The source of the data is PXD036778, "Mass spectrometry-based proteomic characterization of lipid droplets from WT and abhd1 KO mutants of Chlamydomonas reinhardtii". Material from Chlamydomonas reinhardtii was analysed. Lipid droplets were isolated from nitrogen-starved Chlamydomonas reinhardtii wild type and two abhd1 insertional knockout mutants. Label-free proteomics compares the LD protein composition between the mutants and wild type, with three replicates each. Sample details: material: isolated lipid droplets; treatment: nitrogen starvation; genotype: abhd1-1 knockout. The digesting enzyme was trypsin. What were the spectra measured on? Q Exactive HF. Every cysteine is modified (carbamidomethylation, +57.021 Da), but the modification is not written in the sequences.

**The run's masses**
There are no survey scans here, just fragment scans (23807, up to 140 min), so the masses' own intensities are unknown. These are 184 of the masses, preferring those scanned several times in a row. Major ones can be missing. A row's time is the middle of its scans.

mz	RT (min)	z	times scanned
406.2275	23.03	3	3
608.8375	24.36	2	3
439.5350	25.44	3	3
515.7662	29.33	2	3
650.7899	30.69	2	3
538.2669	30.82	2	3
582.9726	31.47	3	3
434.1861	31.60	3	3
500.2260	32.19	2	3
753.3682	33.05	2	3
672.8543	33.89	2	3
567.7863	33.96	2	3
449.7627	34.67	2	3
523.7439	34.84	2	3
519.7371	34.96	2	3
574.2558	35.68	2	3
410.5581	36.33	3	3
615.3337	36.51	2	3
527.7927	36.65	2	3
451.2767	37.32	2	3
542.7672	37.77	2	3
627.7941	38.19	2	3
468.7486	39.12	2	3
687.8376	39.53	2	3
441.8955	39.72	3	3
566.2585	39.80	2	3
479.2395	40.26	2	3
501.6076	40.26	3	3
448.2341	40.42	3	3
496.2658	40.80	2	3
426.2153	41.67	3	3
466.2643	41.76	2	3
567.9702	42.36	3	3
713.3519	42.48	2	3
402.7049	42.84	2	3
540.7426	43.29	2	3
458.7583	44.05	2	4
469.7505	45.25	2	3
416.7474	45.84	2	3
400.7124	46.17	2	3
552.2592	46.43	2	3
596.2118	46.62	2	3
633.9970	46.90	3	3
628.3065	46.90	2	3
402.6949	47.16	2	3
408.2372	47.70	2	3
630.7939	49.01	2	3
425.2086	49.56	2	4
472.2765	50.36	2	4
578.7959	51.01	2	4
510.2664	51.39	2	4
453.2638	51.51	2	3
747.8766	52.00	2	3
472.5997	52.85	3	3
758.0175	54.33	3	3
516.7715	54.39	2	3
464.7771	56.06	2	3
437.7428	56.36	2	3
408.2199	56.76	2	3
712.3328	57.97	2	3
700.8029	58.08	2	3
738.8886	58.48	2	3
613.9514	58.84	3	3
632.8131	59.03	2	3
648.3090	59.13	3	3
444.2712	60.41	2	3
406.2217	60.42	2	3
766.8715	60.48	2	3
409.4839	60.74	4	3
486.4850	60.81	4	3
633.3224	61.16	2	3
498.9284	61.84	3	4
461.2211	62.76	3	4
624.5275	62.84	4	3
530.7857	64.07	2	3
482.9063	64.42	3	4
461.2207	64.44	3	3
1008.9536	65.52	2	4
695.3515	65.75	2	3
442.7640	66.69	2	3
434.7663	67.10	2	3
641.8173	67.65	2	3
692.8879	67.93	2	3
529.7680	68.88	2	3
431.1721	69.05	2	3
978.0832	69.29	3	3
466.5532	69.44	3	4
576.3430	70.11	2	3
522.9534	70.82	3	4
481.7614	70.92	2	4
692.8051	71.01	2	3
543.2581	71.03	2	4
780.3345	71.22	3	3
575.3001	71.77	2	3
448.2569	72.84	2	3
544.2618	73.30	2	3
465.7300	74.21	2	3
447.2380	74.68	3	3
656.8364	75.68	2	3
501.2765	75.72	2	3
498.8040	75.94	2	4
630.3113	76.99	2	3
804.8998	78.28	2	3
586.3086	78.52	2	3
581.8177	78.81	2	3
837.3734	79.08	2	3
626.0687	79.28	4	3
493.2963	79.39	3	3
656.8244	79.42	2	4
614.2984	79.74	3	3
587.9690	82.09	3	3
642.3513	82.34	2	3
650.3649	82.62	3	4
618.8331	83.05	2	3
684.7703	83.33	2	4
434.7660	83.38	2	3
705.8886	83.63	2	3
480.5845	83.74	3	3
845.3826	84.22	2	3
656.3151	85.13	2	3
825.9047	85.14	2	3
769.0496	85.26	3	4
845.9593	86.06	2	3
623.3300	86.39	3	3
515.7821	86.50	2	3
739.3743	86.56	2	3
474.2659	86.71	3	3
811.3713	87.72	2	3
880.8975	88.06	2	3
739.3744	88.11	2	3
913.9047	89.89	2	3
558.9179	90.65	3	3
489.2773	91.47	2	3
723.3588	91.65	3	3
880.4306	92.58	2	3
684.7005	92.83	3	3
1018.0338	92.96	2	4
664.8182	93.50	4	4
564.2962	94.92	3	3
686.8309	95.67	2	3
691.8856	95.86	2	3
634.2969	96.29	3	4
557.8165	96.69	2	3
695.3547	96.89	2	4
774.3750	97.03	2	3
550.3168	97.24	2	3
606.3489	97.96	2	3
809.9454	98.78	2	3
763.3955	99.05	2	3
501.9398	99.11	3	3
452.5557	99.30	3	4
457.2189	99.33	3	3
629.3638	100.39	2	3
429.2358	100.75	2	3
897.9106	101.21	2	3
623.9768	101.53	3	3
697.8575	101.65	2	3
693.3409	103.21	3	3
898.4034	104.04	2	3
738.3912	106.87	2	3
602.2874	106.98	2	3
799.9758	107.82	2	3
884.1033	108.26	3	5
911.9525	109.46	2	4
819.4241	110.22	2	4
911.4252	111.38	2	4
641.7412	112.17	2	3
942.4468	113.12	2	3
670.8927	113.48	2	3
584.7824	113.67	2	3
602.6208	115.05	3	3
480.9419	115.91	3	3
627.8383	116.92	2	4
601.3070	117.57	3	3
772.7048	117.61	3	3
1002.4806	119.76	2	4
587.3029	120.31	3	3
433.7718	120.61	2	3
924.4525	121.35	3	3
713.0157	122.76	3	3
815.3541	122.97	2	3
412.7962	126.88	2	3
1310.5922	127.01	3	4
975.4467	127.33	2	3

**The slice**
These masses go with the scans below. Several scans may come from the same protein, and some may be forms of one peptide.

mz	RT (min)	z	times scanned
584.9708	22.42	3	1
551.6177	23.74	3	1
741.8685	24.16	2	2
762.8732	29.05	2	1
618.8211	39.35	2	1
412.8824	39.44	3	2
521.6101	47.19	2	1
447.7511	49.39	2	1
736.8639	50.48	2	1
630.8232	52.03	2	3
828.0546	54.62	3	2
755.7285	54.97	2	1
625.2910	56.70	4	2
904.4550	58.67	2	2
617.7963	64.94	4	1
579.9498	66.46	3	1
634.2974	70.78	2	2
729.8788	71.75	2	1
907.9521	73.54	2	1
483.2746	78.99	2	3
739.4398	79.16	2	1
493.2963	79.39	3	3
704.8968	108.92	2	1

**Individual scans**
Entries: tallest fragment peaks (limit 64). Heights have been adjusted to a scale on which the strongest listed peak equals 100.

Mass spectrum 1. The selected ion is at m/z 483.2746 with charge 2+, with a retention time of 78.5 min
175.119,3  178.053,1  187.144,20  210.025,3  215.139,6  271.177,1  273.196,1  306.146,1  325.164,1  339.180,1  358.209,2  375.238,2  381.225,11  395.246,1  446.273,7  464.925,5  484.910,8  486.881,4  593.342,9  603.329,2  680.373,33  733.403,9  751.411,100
First choice: TLASFASLR (prob. 99%)
Source protein: 3-beta hydroxysteroid dehydrogenase/isomerase domain-containing protein (CHLRE_12g518650v5, A8J664)
Interpreted peaks:
175.12,y1
187.14,a2
215.14,b2
271.18,y2-17
306.15,int. ASF
358.21,y3-17
375.24,y3
446.27,y4
593.34,y5
680.37,y6
733.40,y7-18
751.41,y7

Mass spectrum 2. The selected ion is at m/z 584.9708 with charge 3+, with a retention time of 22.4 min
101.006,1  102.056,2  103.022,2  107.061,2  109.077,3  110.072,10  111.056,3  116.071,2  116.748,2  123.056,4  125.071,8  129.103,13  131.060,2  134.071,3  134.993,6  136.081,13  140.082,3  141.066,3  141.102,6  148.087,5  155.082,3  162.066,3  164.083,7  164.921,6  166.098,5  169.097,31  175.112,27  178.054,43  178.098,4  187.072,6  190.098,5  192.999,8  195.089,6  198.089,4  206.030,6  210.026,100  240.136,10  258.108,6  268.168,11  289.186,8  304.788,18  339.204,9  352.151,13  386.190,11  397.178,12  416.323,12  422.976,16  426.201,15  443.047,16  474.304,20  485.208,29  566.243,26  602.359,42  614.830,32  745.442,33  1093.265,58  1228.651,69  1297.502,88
First choice: ADAPAVAGGGGGGAAAGAGKKAA (prob. 90%)
Source protein: 3-beta hydroxysteroid dehydrogenase/isomerase domain-containing protein (CHLRE_12g518650v5, A8J664)
Interpreted peaks:
187.07,b2
240.14,int. APA
258.11,b3
268.17,int. PAV
289.19,y3
339.20,int. APAV
426.20,b5
474.30,y5
602.36,y7
614.83,y17^2+
1228.65,y17

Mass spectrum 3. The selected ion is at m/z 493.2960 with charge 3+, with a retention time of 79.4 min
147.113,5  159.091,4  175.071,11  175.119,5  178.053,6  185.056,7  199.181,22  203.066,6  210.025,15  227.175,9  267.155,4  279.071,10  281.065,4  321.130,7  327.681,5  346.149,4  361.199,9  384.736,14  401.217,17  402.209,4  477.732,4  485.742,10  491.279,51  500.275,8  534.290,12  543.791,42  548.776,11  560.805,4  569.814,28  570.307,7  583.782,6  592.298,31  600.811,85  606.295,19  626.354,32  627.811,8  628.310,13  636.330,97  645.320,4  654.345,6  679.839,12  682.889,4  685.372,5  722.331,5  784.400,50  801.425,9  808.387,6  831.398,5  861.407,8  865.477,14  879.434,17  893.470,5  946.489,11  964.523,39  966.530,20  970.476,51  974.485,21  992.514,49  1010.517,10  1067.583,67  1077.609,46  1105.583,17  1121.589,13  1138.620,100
First choice: ILIATTNRTFSIK (prob. 99%)
Source protein: 3-beta hydroxysteroid dehydrogenase/isomerase domain-containing protein (CHLRE_12g518650v5, A8J664)
Interpreted peaks:
147.11,y1
199.18,a2
227.18,b2
534.29,y9^2+
560.81,y10-18^2+
569.81,y10^2+
626.35,y11^2+
682.89,y12^2+
865.48,y7
966.53,y8
1067.58,y9
1121.59,y10-17
1138.62,y10

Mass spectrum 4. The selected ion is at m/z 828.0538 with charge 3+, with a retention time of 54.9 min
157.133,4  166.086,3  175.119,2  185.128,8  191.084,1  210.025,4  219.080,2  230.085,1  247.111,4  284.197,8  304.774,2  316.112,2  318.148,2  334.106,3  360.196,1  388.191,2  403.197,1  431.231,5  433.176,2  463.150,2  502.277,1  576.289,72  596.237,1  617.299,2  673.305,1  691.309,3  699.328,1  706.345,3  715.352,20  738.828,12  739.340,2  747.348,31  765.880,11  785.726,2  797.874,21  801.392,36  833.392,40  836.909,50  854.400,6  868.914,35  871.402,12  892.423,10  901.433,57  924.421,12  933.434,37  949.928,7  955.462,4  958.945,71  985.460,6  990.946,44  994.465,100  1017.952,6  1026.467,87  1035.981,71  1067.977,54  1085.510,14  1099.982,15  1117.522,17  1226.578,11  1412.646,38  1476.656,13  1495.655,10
First choice: ALVM(+15.99)ADEAATPYAARPM(+15.99)DHYTR (prob. 99%)
Source protein: 3-beta hydroxysteroid dehydrogenase/isomerase domain-containing protein (CHLRE_12g518650v5, A8J664)
Interpreted peaks:
157.13,a2
175.12,y1
185.13,b2
191.08,int. M(+15.99)A-28
219.08,int. M(+15.99)A
247.11,int. VM(+15.99)
284.20,b3
316.11,int. ADE
318.15,int. VM(+15.99)A
334.11,int. M(+15.99)AD
360.20,int. LVM(+15.99)
403.20,int. PYAA
431.23,b4
433.18,int. VM(+15.99)AD
463.15,int. M(+15.99)ADE
576.29,y4
617.30,b6
673.31,y5-18
691.31,y5
715.35,y12-64^2+
747.35,y12^2+
765.88,y13-64^2+
797.87,y13^2+
801.39,y14-64^2+
833.39,y14^2+
836.91,y15-64^2+
868.91,y15^2+
871.40,y7-64
901.43,y16-64^2+
924.42,y16-18^2+
933.43,y16^2+
958.95,y17-64^2+
990.95,y17^2+
994.47,y18-64^2+
1017.95,y18-17^2+
1026.47,y18^2+
1067.98,y19-64^2+
1099.98,y19^2+
1476.66,y12-17

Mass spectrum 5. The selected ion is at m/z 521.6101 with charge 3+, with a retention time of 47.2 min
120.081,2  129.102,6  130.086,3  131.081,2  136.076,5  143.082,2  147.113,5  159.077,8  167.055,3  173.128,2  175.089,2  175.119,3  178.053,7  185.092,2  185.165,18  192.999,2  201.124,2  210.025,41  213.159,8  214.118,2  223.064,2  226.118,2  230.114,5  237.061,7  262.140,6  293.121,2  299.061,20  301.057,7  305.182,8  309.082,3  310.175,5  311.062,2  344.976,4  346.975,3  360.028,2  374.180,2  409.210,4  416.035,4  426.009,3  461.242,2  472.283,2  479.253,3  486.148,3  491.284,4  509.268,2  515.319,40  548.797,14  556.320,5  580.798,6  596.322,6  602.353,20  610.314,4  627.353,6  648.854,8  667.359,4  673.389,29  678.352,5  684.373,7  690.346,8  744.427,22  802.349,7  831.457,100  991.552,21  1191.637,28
First choice: TGAAAAEIDRPSIYK (prob. 90%)
Source protein: OST3/OST6 family protein (CHLRE_16g675602v5, A0A2K3CU16)
Interpreted peaks:
129.10,y1-18
130.09,y1-17
131.08,a2
136.08,imm(Y)
147.11,y1
159.08,b2
230.11,b3
310.18,y2
596.32,y10^2+
667.36,y12^2+
991.55,y8
1191.64,y10
Probably mixed in: VLSAASPLTGK/2 at m/z 522.31, with b2 213.16, y3 305.18, y5 515.32, y6 602.35, y7 673.39, y8 744.43, y9 831.46

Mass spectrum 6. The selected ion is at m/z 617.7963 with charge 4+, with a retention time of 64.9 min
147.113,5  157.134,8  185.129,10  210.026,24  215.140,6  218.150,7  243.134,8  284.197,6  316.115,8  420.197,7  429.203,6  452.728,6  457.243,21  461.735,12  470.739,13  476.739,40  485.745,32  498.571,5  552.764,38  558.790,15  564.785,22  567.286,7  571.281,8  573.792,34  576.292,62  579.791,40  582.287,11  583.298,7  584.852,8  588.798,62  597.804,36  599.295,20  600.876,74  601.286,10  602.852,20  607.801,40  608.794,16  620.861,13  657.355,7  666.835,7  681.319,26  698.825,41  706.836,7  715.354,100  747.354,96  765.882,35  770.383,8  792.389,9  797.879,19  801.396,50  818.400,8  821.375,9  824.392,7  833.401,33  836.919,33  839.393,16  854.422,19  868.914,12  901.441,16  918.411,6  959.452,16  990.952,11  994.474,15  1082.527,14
First choice: ALVMADEAATPYAARPM(+15.99)DHYTR picked at isotope +2 (prob. 90%)
Source protein: 3-beta hydroxysteroid dehydrogenase/isomerase domain-containing protein (CHLRE_12g518650v5, A8J664)
Interpreted peaks:
157.13,a2
185.13,b2
284.20,b3
316.12,int. ADE
498.57,y12^3+
576.29,y4
583.30,b6-18
698.83,y11^2+
715.35,y12-64^2+
747.35,y12^2+
765.88,y13-64^2+
797.88,y13^2+
801.40,y14-64^2+
824.39,y14-18^2+
833.40,y14^2+
836.92,y15-64^2+
854.42,b9-18
868.91,y15^2+
990.95,y17^2+

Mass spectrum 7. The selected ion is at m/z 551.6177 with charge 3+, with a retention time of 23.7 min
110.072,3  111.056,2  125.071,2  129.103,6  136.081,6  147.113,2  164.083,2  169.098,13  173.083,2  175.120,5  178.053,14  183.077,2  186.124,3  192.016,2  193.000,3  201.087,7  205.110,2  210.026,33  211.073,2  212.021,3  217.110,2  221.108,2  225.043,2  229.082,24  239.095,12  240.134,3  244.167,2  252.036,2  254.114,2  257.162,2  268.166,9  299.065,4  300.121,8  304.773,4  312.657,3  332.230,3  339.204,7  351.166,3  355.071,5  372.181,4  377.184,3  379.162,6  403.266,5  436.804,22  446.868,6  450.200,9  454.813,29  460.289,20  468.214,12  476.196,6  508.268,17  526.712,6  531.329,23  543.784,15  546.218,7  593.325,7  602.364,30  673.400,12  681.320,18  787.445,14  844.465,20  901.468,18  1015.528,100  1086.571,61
First choice: (+42.01)-ADAPAVAGGGGGGAAAGAGKK (prob. 75%); else other (prob. 25%)
Source protein: 3-beta hydroxysteroid dehydrogenase/isomerase domain-containing protein (CHLRE_12g518650v5, A8J664), if the peptide is right
Interpreted peaks:
129.10,y1-18
147.11,y1
169.10,int. AP
186.12,int. GK
201.09,a2
211.07,b2-18
229.08,b2
240.13,int. APA
257.16,int. AGK
268.17,int. PAV
300.12,b3
332.23,y3
339.20,int. APAV
379.16,b4-18
403.27,y4
450.20,b5-18
460.29,y5
468.21,b5
508.27,y14^2+
531.33,y6
543.78,y15^2+
593.33,y16^2+
602.36,y7
673.40,y8
787.45,y10
844.47,y11
1015.53,y14
1086.57,y15

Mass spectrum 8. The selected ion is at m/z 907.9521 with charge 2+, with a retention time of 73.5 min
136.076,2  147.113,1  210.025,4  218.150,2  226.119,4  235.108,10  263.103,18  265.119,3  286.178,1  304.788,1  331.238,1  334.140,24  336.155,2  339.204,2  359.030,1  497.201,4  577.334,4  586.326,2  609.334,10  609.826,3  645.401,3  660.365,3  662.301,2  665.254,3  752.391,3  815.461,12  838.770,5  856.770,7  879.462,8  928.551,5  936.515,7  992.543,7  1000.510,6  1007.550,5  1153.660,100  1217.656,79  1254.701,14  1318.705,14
First choice: DFAYTPQISM(+15.99)KDAIAK (prob. 99%)
Source protein: 3-beta hydroxysteroid dehydrogenase/isomerase domain-containing protein (CHLRE_12g518650v5, A8J664)
Interpreted peaks:
136.08,imm(Y)
147.11,y1
218.15,y2
226.12,int. PQ
235.11,a2
263.10,b2
265.12,int. YT
331.24,y3
334.14,b3
336.16,int. AYT
339.20,int. PQI
497.20,b4
577.33,y11-64^2+
609.33,y11^2+
815.46,y8-64
879.46,y8
928.55,y9-64
992.54,y9
1153.66,y11-64
1217.66,y11
1254.70,y12-64
1318.71,y12

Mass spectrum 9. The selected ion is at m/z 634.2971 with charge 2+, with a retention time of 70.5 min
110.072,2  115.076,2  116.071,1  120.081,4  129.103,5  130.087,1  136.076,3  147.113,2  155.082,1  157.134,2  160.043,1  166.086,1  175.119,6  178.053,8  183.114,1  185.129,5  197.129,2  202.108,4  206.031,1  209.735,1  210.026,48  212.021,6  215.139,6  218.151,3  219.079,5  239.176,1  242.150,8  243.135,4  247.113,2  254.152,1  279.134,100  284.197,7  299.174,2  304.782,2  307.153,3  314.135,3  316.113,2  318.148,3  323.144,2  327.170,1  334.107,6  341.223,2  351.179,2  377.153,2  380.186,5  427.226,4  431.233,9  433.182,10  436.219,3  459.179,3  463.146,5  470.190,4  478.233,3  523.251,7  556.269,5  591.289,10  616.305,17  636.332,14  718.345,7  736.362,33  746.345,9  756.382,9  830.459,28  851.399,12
Relative to scan 4, the neutral mass is about 1214.56 Da lighter. Recurring here: that scan's b2, b3 and b4.
First choice: ALVM(+15.99)ADEAATPY (prob. 99%)
Source protein: 3-beta hydroxysteroid dehydrogenase/isomerase domain-containing protein (CHLRE_12g518650v5, A8J664)
Interpreted peaks:
136.08,imm(Y)
157.13,a2
185.13,b2
279.13,y2
284.20,b3
316.11,int. ADE
318.15,int. VM(+15.99)A
334.11,int. M(+15.99)AD
380.19,y3
431.23,b4
718.35,a7
746.35,b7

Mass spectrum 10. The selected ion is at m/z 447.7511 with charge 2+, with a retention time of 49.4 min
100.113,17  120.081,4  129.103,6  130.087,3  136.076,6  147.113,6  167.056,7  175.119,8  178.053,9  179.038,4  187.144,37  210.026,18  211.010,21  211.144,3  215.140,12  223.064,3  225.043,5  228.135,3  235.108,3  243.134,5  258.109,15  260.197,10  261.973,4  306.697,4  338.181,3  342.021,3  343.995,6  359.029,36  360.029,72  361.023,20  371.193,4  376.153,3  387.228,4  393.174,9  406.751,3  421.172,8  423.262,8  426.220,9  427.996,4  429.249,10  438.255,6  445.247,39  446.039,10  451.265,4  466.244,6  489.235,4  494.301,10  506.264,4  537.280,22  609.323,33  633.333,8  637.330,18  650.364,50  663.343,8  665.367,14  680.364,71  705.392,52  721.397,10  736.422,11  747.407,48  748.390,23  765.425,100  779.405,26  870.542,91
First choice: TLGEAYLK (prob. 99%)
Source protein: Uncharacterized protein (CHLRE_09g402300v5, A8J1J8)
Interpreted peaks:
129.10,y1-18
130.09,y1-17
136.08,imm(Y)
147.11,y1
187.14,a2
215.14,b2
260.20,y2
423.26,y3
494.30,y4
663.34,y6-17
680.36,y6
748.39,b7

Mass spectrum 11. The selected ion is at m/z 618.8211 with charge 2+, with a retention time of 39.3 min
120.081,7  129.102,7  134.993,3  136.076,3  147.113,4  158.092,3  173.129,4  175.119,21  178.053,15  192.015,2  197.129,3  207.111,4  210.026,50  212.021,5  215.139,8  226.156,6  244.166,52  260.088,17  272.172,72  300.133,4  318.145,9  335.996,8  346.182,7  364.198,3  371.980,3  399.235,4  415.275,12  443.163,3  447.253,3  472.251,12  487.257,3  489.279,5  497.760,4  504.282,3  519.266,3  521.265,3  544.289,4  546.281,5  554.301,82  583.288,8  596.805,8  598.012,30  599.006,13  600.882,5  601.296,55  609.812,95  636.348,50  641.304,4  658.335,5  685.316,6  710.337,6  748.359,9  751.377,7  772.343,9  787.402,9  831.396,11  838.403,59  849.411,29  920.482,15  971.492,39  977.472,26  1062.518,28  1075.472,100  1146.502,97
First choice: ELRSDFTVNR (prob. 99%)
Source protein: 3-beta hydroxysteroid dehydrogenase/isomerase domain-containing protein (CHLRE_12g518650v5, A8J664)
Interpreted peaks:
120.08,imm(F)
158.09,y1-17
175.12,y1
215.14,a2
399.24,b3
472.25,y4-17
489.28,y4
497.76,y8^2+
554.30,y9^2+
583.29,b5-18
601.30,b5
609.81,p-18^2+
636.35,y5
748.36,b6
751.38,y6
831.40,b7-18
838.40,y7
849.41,b7
977.47,y8-17
1062.52,b9

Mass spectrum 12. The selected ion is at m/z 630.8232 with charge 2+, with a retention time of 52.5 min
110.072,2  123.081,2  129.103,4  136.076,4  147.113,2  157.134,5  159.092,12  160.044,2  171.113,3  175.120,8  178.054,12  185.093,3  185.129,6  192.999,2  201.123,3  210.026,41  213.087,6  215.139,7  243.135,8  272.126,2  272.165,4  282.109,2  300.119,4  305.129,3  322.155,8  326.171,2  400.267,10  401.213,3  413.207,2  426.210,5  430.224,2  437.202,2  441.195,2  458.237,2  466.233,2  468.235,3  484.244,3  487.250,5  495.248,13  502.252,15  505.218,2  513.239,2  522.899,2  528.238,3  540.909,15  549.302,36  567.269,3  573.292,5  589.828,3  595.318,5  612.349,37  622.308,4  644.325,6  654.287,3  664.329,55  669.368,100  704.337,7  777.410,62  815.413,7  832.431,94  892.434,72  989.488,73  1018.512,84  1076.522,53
First choice: ALSPDLDSTSVR (prob. 99%)
Source protein: P-type ATPase A domain-containing protein (CHLRE_17g744447v5, A0A2K3CRZ5)
Interpreted peaks:
157.13,a2
175.12,y1
185.09,int. SP
185.13,b2
201.12,int. LS
213.09,int. PD
272.17,b3
282.11,int. SPD-18
300.12,int. SPD
326.17,int. PDL
413.21,int. LSPD
466.23,b5-18
484.24,b5
495.25,y9^2+
549.30,y5
595.32,y11^2+
622.31,p-17^2+
664.33,y6
777.41,y7
892.43,y8
989.49,y9
1076.52,y10

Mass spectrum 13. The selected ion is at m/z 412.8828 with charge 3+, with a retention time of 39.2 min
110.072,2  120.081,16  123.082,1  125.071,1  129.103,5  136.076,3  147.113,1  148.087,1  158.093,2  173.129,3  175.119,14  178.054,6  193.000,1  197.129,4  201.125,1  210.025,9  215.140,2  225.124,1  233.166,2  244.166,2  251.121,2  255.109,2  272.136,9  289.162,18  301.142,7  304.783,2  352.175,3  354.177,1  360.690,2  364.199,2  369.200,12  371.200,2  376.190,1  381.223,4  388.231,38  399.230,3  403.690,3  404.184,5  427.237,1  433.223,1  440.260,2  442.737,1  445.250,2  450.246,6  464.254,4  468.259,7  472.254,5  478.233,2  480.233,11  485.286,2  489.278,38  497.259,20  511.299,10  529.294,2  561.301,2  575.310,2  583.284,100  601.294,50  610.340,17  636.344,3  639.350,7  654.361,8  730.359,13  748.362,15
Same neutral mass as scan 11, in a different charge state and at about the same time. Recurring here: scan 11's b5, b6, y1, y4 and y5.
First choice: ELRSDFTVNR (prob. 99%)
Source protein: 3-beta hydroxysteroid dehydrogenase/isomerase domain-containing protein (CHLRE_12g518650v5, A8J664)
Interpreted peaks:
120.08,imm(F)
158.09,y1-17
173.13,int. TV-28
175.12,y1
201.13,int. TV
215.14,a2
225.12,b2-18
272.14,y2-17
289.16,y2
371.20,y3-17
376.19,y6^2+
381.22,b3-18
388.23,y3
468.26,b4-18
472.25,y4-17
489.28,y4
583.28,b5-18
601.29,b5
636.34,y5
730.36,b6-18
748.36,b6

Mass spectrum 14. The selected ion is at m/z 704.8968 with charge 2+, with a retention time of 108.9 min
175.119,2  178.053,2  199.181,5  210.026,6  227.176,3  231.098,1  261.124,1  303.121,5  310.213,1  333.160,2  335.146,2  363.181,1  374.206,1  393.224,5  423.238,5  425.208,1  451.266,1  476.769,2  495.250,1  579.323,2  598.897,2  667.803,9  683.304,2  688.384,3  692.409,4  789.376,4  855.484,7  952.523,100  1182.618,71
First choice: LITEPYLQIYR (prob. 99%)
Source protein: Fanciful K+ uptake-b family transporter (CHLRE_02g080250v5, A0A2K3E0K3)
Interpreted peaks:
175.12,y1
199.18,a2
227.18,b2
231.10,int. TE
261.12,int. PY
310.21,b3-18
374.21,int. PYL
451.27,y3
476.77,y7^2+
579.32,y4
692.41,y5
855.48,y6
952.52,y7
1182.62,y9

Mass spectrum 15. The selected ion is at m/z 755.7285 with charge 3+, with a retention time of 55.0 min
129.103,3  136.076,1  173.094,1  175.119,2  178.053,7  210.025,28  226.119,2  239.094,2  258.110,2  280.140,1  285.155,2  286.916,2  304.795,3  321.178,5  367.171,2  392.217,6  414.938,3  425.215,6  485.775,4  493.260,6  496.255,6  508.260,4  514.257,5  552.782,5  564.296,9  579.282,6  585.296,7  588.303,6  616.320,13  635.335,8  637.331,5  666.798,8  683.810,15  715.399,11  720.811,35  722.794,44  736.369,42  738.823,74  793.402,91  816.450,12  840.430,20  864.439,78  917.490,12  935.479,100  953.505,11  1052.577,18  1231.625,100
First choice: VTTRSGITTAADGVAAGTAATASSK (prob. 99%)
Source protein: 3-beta hydroxysteroid dehydrogenase/isomerase domain-containing protein (CHLRE_12g518650v5, A8J664)
Interpreted peaks:
129.10,y1-18
258.11,int. AAD
321.18,y3
392.22,y4
485.78,b10-18^2+
493.26,y5
564.30,y6
585.30,b6-17
616.32,b13^2+
635.34,y7
715.40,b7
793.40,y9
816.45,b8
864.44,y10
917.49,b9
935.48,y11
1231.63,b13

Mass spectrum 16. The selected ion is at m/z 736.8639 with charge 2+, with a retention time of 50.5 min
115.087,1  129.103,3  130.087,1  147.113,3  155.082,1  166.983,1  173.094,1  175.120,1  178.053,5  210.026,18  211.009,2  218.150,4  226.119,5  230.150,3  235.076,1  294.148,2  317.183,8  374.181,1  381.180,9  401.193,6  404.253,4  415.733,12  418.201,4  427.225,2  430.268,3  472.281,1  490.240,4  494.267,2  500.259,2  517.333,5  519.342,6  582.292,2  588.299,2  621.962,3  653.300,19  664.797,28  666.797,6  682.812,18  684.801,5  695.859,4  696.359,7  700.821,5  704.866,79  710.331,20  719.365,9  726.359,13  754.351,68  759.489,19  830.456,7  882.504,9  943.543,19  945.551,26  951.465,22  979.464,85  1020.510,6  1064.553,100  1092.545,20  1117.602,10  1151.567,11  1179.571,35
First choice: RDFAYTPQISM(+15.99)K (prob. 99%)
Source protein: 3-beta hydroxysteroid dehydrogenase/isomerase domain-containing protein (CHLRE_12g518650v5, A8J664)
Interpreted peaks:
129.10,y1-18
130.09,y1-17
147.11,y1
230.15,y2-64
294.15,y2
317.18,y3-64
381.18,y3
401.19,b3-18
430.27,y4-64
490.24,b4
494.27,y4
653.30,b5
704.87,p-64^2+
719.37,y6
726.36,a6
754.35,b6
951.47,a8
979.46,b8
1064.55,a9
1092.55,b9
1179.57,b10

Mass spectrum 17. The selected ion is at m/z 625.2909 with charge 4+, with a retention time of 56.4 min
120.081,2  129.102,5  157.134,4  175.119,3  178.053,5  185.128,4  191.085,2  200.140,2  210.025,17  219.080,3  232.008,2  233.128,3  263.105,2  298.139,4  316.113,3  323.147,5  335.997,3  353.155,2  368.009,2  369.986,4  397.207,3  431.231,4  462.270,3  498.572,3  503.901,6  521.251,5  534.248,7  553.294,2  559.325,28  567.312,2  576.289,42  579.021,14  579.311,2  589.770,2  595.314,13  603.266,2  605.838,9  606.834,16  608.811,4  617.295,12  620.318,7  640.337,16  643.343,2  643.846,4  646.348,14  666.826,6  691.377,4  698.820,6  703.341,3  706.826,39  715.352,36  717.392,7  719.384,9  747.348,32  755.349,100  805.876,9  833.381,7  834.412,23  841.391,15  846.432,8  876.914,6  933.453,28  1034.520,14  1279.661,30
Compared with scan 4, the neutral mass is about 15.99 Da heavier. Recurring here: scan 4's b2, b4, b6, y1 and y4. Shifted by that mass, divided by the ion's charge: scan 4's y12^2+ to 755.35, y13^2+ to 805.88, y14^2+ to 841.39, y15^2+ to 876.91.
First choice: ALVM(+15.99)ADEAATPYAARPM(+31.99)DHYTR (prob. 80%); else other (prob. 20%)
Source protein: 3-beta hydroxysteroid dehydrogenase/isomerase domain-containing protein (CHLRE_12g518650v5, A8J664), if the peptide is right
Interpreted peaks:
157.13,a2
175.12,y1
185.13,b2
316.11,int. ADE
431.23,b4
503.90,y12^3+
553.29,b6-64
576.29,y4
589.77,y9^2+
617.30,b6
706.83,y11^2+
755.35,y12^2+
805.88,y13^2+
833.38,p^3+
841.39,y14^2+
876.91,y15^2+

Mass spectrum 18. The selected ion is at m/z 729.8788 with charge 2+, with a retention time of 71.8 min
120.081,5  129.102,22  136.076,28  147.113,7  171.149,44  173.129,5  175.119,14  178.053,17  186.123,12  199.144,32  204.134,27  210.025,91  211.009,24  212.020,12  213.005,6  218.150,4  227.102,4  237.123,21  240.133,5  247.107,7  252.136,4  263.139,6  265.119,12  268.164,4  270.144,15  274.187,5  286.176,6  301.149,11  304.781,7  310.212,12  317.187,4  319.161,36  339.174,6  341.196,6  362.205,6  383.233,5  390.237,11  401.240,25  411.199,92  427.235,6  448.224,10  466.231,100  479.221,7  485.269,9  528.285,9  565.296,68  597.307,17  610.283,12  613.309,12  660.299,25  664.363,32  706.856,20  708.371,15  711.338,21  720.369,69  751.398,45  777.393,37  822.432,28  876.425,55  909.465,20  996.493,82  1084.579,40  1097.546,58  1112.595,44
First choice: VVYTSSASVVFDGK (prob. 99%)
Source protein: 3-beta hydroxysteroid dehydrogenase/isomerase domain-containing protein (CHLRE_12g518650v5, A8J664)
Interpreted peaks:
120.08,imm(F)
129.10,y1-18
136.08,imm(Y)
147.11,y1
171.15,a2
186.12,y2-18
199.14,b2
204.13,y2
237.12,int. YT-28
247.11,int. YT-18
263.14,int. VY
265.12,int. YT
268.16,int. SVV-18
286.18,int. SVV
301.15,y3-18
319.16,y3
362.21,b3
448.22,y4-18
466.23,y4
565.30,y5
664.36,y6
751.40,y7
822.43,y8
909.47,y9
996.49,y10
1097.55,y11

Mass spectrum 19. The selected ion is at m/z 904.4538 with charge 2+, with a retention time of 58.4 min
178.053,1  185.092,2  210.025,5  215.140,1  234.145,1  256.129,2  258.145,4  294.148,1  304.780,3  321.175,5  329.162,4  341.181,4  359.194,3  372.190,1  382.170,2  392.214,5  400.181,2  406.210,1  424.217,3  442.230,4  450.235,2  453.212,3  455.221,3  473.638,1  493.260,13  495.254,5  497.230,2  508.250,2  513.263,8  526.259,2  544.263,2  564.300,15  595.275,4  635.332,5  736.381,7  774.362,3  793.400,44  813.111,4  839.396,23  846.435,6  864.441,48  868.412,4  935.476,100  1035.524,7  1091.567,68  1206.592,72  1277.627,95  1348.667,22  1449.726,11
Against scan 15, this peptide measures about 457.27 Da lighter. Recurring here: that scan's y3, y4, y5, y6, y7, y9, y10 and y11. Shifted by that mass: scan 15's b13 to 774.36 (b9 here).
First choice: SGITTAADGVAAGTAATASSK (prob. 99%)
Source protein: 3-beta hydroxysteroid dehydrogenase/isomerase domain-containing protein (CHLRE_12g518650v5, A8J664)
Interpreted peaks:
215.14,int. IT
234.15,y2
258.15,b3
321.18,y3
341.18,b4-18
359.19,b4
392.21,y4
424.22,y10-17^2+
442.23,b5-18
493.26,y5
513.26,b6-18
564.30,y6
635.33,y7
736.38,y8
774.36,b9
793.40,y9
846.44,y10-18
864.44,y10
935.48,y11
1091.57,y13
1206.59,y14
1277.63,y15
1348.67,y16
1449.73,y17

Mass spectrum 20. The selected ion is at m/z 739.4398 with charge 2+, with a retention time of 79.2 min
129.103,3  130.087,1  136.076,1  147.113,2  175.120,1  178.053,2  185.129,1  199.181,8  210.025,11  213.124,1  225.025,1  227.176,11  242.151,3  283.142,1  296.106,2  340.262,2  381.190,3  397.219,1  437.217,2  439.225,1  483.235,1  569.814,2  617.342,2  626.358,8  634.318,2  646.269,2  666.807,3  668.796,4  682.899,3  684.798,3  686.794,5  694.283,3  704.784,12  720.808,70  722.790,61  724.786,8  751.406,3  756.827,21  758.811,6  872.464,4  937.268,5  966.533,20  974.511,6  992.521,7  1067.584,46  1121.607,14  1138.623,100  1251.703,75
Same neutral mass as scan 3, in a different charge state and at about the same time. The peaks in common include that scan's b2, y1, y8, y9, y10, y10^2+, y11^2+ and y12^2+.
First choice: ILIATTNRTFSIK (prob. 99%)
Source protein: 3-beta hydroxysteroid dehydrogenase/isomerase domain-containing protein (CHLRE_12g518650v5, A8J664)
Interpreted peaks:
129.10,y1-18
130.09,y1-17
147.11,y1
185.13,int. IA
199.18,a2
227.18,b2
340.26,b3
569.81,y10^2+
626.36,y11^2+
682.90,y12^2+
966.53,y8
1067.58,y9
1138.62,y10
1251.70,y11

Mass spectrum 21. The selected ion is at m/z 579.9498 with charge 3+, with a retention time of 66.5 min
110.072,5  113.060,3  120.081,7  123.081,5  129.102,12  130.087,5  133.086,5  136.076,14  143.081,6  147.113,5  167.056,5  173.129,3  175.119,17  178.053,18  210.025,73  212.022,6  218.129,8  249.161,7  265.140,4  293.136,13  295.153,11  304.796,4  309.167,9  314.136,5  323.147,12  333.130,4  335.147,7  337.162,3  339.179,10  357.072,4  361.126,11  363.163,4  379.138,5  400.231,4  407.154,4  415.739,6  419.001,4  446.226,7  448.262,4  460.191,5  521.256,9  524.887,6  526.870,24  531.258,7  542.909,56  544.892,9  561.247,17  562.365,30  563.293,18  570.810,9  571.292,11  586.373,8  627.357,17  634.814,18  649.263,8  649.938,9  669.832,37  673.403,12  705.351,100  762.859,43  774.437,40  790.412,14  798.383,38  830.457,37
First choice: unknown

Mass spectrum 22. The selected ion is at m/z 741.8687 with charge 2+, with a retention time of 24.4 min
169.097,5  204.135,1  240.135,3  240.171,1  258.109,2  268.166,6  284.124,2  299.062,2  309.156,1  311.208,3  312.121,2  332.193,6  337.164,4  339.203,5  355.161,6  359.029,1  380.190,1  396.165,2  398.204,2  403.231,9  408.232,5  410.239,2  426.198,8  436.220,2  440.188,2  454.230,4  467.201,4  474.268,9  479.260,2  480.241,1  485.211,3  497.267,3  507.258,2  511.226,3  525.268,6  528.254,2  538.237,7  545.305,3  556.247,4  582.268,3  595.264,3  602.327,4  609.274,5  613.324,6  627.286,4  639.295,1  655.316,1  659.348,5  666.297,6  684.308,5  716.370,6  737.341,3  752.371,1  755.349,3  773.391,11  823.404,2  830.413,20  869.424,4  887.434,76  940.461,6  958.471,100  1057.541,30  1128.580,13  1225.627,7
Against scan 2, this peptide measures about 270.17 Da lighter. The peaks in common include scan 2's b3 and b5. Moved by the same mass: scan 2's y5 to 204.14 (y2 here), y7 to 332.19 (y4 here), y17 to 958.47 (y14 here).
First choice: ADAPAVAGGGGGGAAAGAGK (prob. 99%)
Source protein: 3-beta hydroxysteroid dehydrogenase/isomerase domain-containing protein (CHLRE_12g518650v5, A8J664)
Interpreted peaks:
169.10,int. AP
204.14,y2
240.14,int. APA
258.11,b3
268.17,int. PAV
284.12,int. DAP
332.19,y4
339.20,int. APAV
355.16,b4
398.20,a5
403.23,y5
426.20,b5
474.27,y6
507.26,b6-18
525.27,b6
545.31,y7
602.33,y8
613.32,y17^2+
659.35,y9
716.37,y10
773.39,y11
830.41,y12
887.43,y13
958.47,y14
1057.54,y15
1128.58,y16
1225.63,y17

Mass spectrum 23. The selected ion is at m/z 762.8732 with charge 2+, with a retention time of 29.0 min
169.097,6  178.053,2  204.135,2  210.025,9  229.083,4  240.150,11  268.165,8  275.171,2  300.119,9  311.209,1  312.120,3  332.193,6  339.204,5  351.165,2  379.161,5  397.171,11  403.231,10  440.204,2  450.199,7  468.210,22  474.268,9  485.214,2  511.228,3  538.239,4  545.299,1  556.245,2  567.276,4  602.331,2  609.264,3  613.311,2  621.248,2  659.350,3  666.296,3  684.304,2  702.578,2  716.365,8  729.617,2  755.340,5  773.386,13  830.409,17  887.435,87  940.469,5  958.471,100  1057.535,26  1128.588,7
Compared with scan 22, this peptide measures about 42.01 Da heavier. Recurring here: scan 22's y10, y11, y12, y13, y14, y15, y16 and y17^2+. Shifted by that mass: scan 22's b3 to 300.12, b4 to 397.17, b5 to 468.21, b6 to 567.28.
First choice: (+42.01)-ADAPAVAGGGGGGAAAGAGK (prob. 70%); else other (prob. 30%)
Source protein: 3-beta hydroxysteroid dehydrogenase/isomerase domain-containing protein (CHLRE_12g518650v5, A8J664), if the peptide is right
Interpreted peaks:
169.10,int. AP
204.14,y2
229.08,b2
268.17,int. PAV
275.17,y3
300.12,b3
332.19,y4
339.20,int. APAV
379.16,b4-18
397.17,b4
403.23,y5
450.20,b5-18
468.21,b5
474.27,y6
545.30,y7
567.28,b6
602.33,y8
613.31,y17^2+
659.35,y9
716.37,y10
773.39,y11
830.41,y12
887.44,y13
958.47,y14
1057.54,y15
1128.59,y16

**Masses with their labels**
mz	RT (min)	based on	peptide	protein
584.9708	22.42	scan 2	ADAPAVAGGGGGGAAAGAGKKAA	3-beta hydroxysteroid dehydrogenase/isomerase domain-containing protein (A8J664)
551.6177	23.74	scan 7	(+42.01)-ADAPAVAGGGGGGAAAGAGKK (uncertain)	3-beta hydroxysteroid dehydrogenase/isomerase domain-containing protein (A8J664), if the peptide is right
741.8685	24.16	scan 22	ADAPAVAGGGGGGAAAGAGK	3-beta hydroxysteroid dehydrogenase/isomerase domain-containing protein (A8J664)
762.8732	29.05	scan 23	(+42.01)-ADAPAVAGGGGGGAAAGAGK (uncertain)	3-beta hydroxysteroid dehydrogenase/isomerase domain-containing protein (A8J664), if the peptide is right
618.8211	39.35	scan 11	ELRSDFTVNR	3-beta hydroxysteroid dehydrogenase/isomerase domain-containing protein (A8J664)
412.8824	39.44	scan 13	ELRSDFTVNR	3-beta hydroxysteroid dehydrogenase/isomerase domain-containing protein (A8J664)
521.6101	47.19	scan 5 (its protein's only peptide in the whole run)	TGAAAAEIDRPSIYK	OST3/OST6 family protein (A0A2K3CU16) (rests on one peptide)
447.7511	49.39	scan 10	TLGEAYLK	Uncharacterized protein (A8J1J8)
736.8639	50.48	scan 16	RDFAYTPQISM(+15.99)K	3-beta hydroxysteroid dehydrogenase/isomerase domain-containing protein (A8J664)
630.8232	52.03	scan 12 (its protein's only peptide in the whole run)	ALSPDLDSTSVR	P-type ATPase A domain-containing protein (A0A2K3CRZ5) (rests on one peptide)
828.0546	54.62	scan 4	ALVM(+15.99)ADEAATPYAARPM(+15.99)DHYTR	3-beta hydroxysteroid dehydrogenase/isomerase domain-containing protein (A8J664)
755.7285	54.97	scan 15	VTTRSGITTAADGVAAGTAATASSK	3-beta hydroxysteroid dehydrogenase/isomerase domain-containing protein (A8J664)
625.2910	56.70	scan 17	ALVM(+15.99)ADEAATPYAARPM(+31.99)DHYTR (uncertain)	3-beta hydroxysteroid dehydrogenase/isomerase domain-containing protein (A8J664), if the peptide is right
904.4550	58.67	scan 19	SGITTAADGVAAGTAATASSK	3-beta hydroxysteroid dehydrogenase/isomerase domain-containing protein (A8J664)
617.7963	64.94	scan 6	ALVMADEAATPYAARPM(+15.99)DHYTR picked at isotope +2	3-beta hydroxysteroid dehydrogenase/isomerase domain-containing protein (A8J664)
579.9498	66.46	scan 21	unknown	-
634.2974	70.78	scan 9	ALVM(+15.99)ADEAATPY	3-beta hydroxysteroid dehydrogenase/isomerase domain-containing protein (A8J664)
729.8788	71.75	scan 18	VVYTSSASVVFDGK	3-beta hydroxysteroid dehydrogenase/isomerase domain-containing protein (A8J664)
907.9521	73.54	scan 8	DFAYTPQISM(+15.99)KDAIAK	3-beta hydroxysteroid dehydrogenase/isomerase domain-containing protein (A8J664)
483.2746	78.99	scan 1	TLASFASLR	3-beta hydroxysteroid dehydrogenase/isomerase domain-containing protein (A8J664)
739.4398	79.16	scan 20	ILIATTNRTFSIK	3-beta hydroxysteroid dehydrogenase/isomerase domain-containing protein (A8J664)
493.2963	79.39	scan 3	ILIATTNRTFSIK	3-beta hydroxysteroid dehydrogenase/isomerase domain-containing protein (A8J664)
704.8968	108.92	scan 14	LITEPYLQIYR	Fanciful K+ uptake-b family transporter (A0A2K3E0K3)

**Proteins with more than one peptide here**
- Scans 1, 2, 3, 4, 6, 8, 9, 11, 13, 15, 16, 18, 19, 20 and 22: 12 peptides of 3-beta hydroxysteroid dehydrogenase/isomerase domain-containing protein (CHLRE_12g518650v5, A8J664). These scans cover residues 2-26, 135-170, 327-349 and 353-401 of its 401 residues. Scans 7, 17 and 23 may belong here too.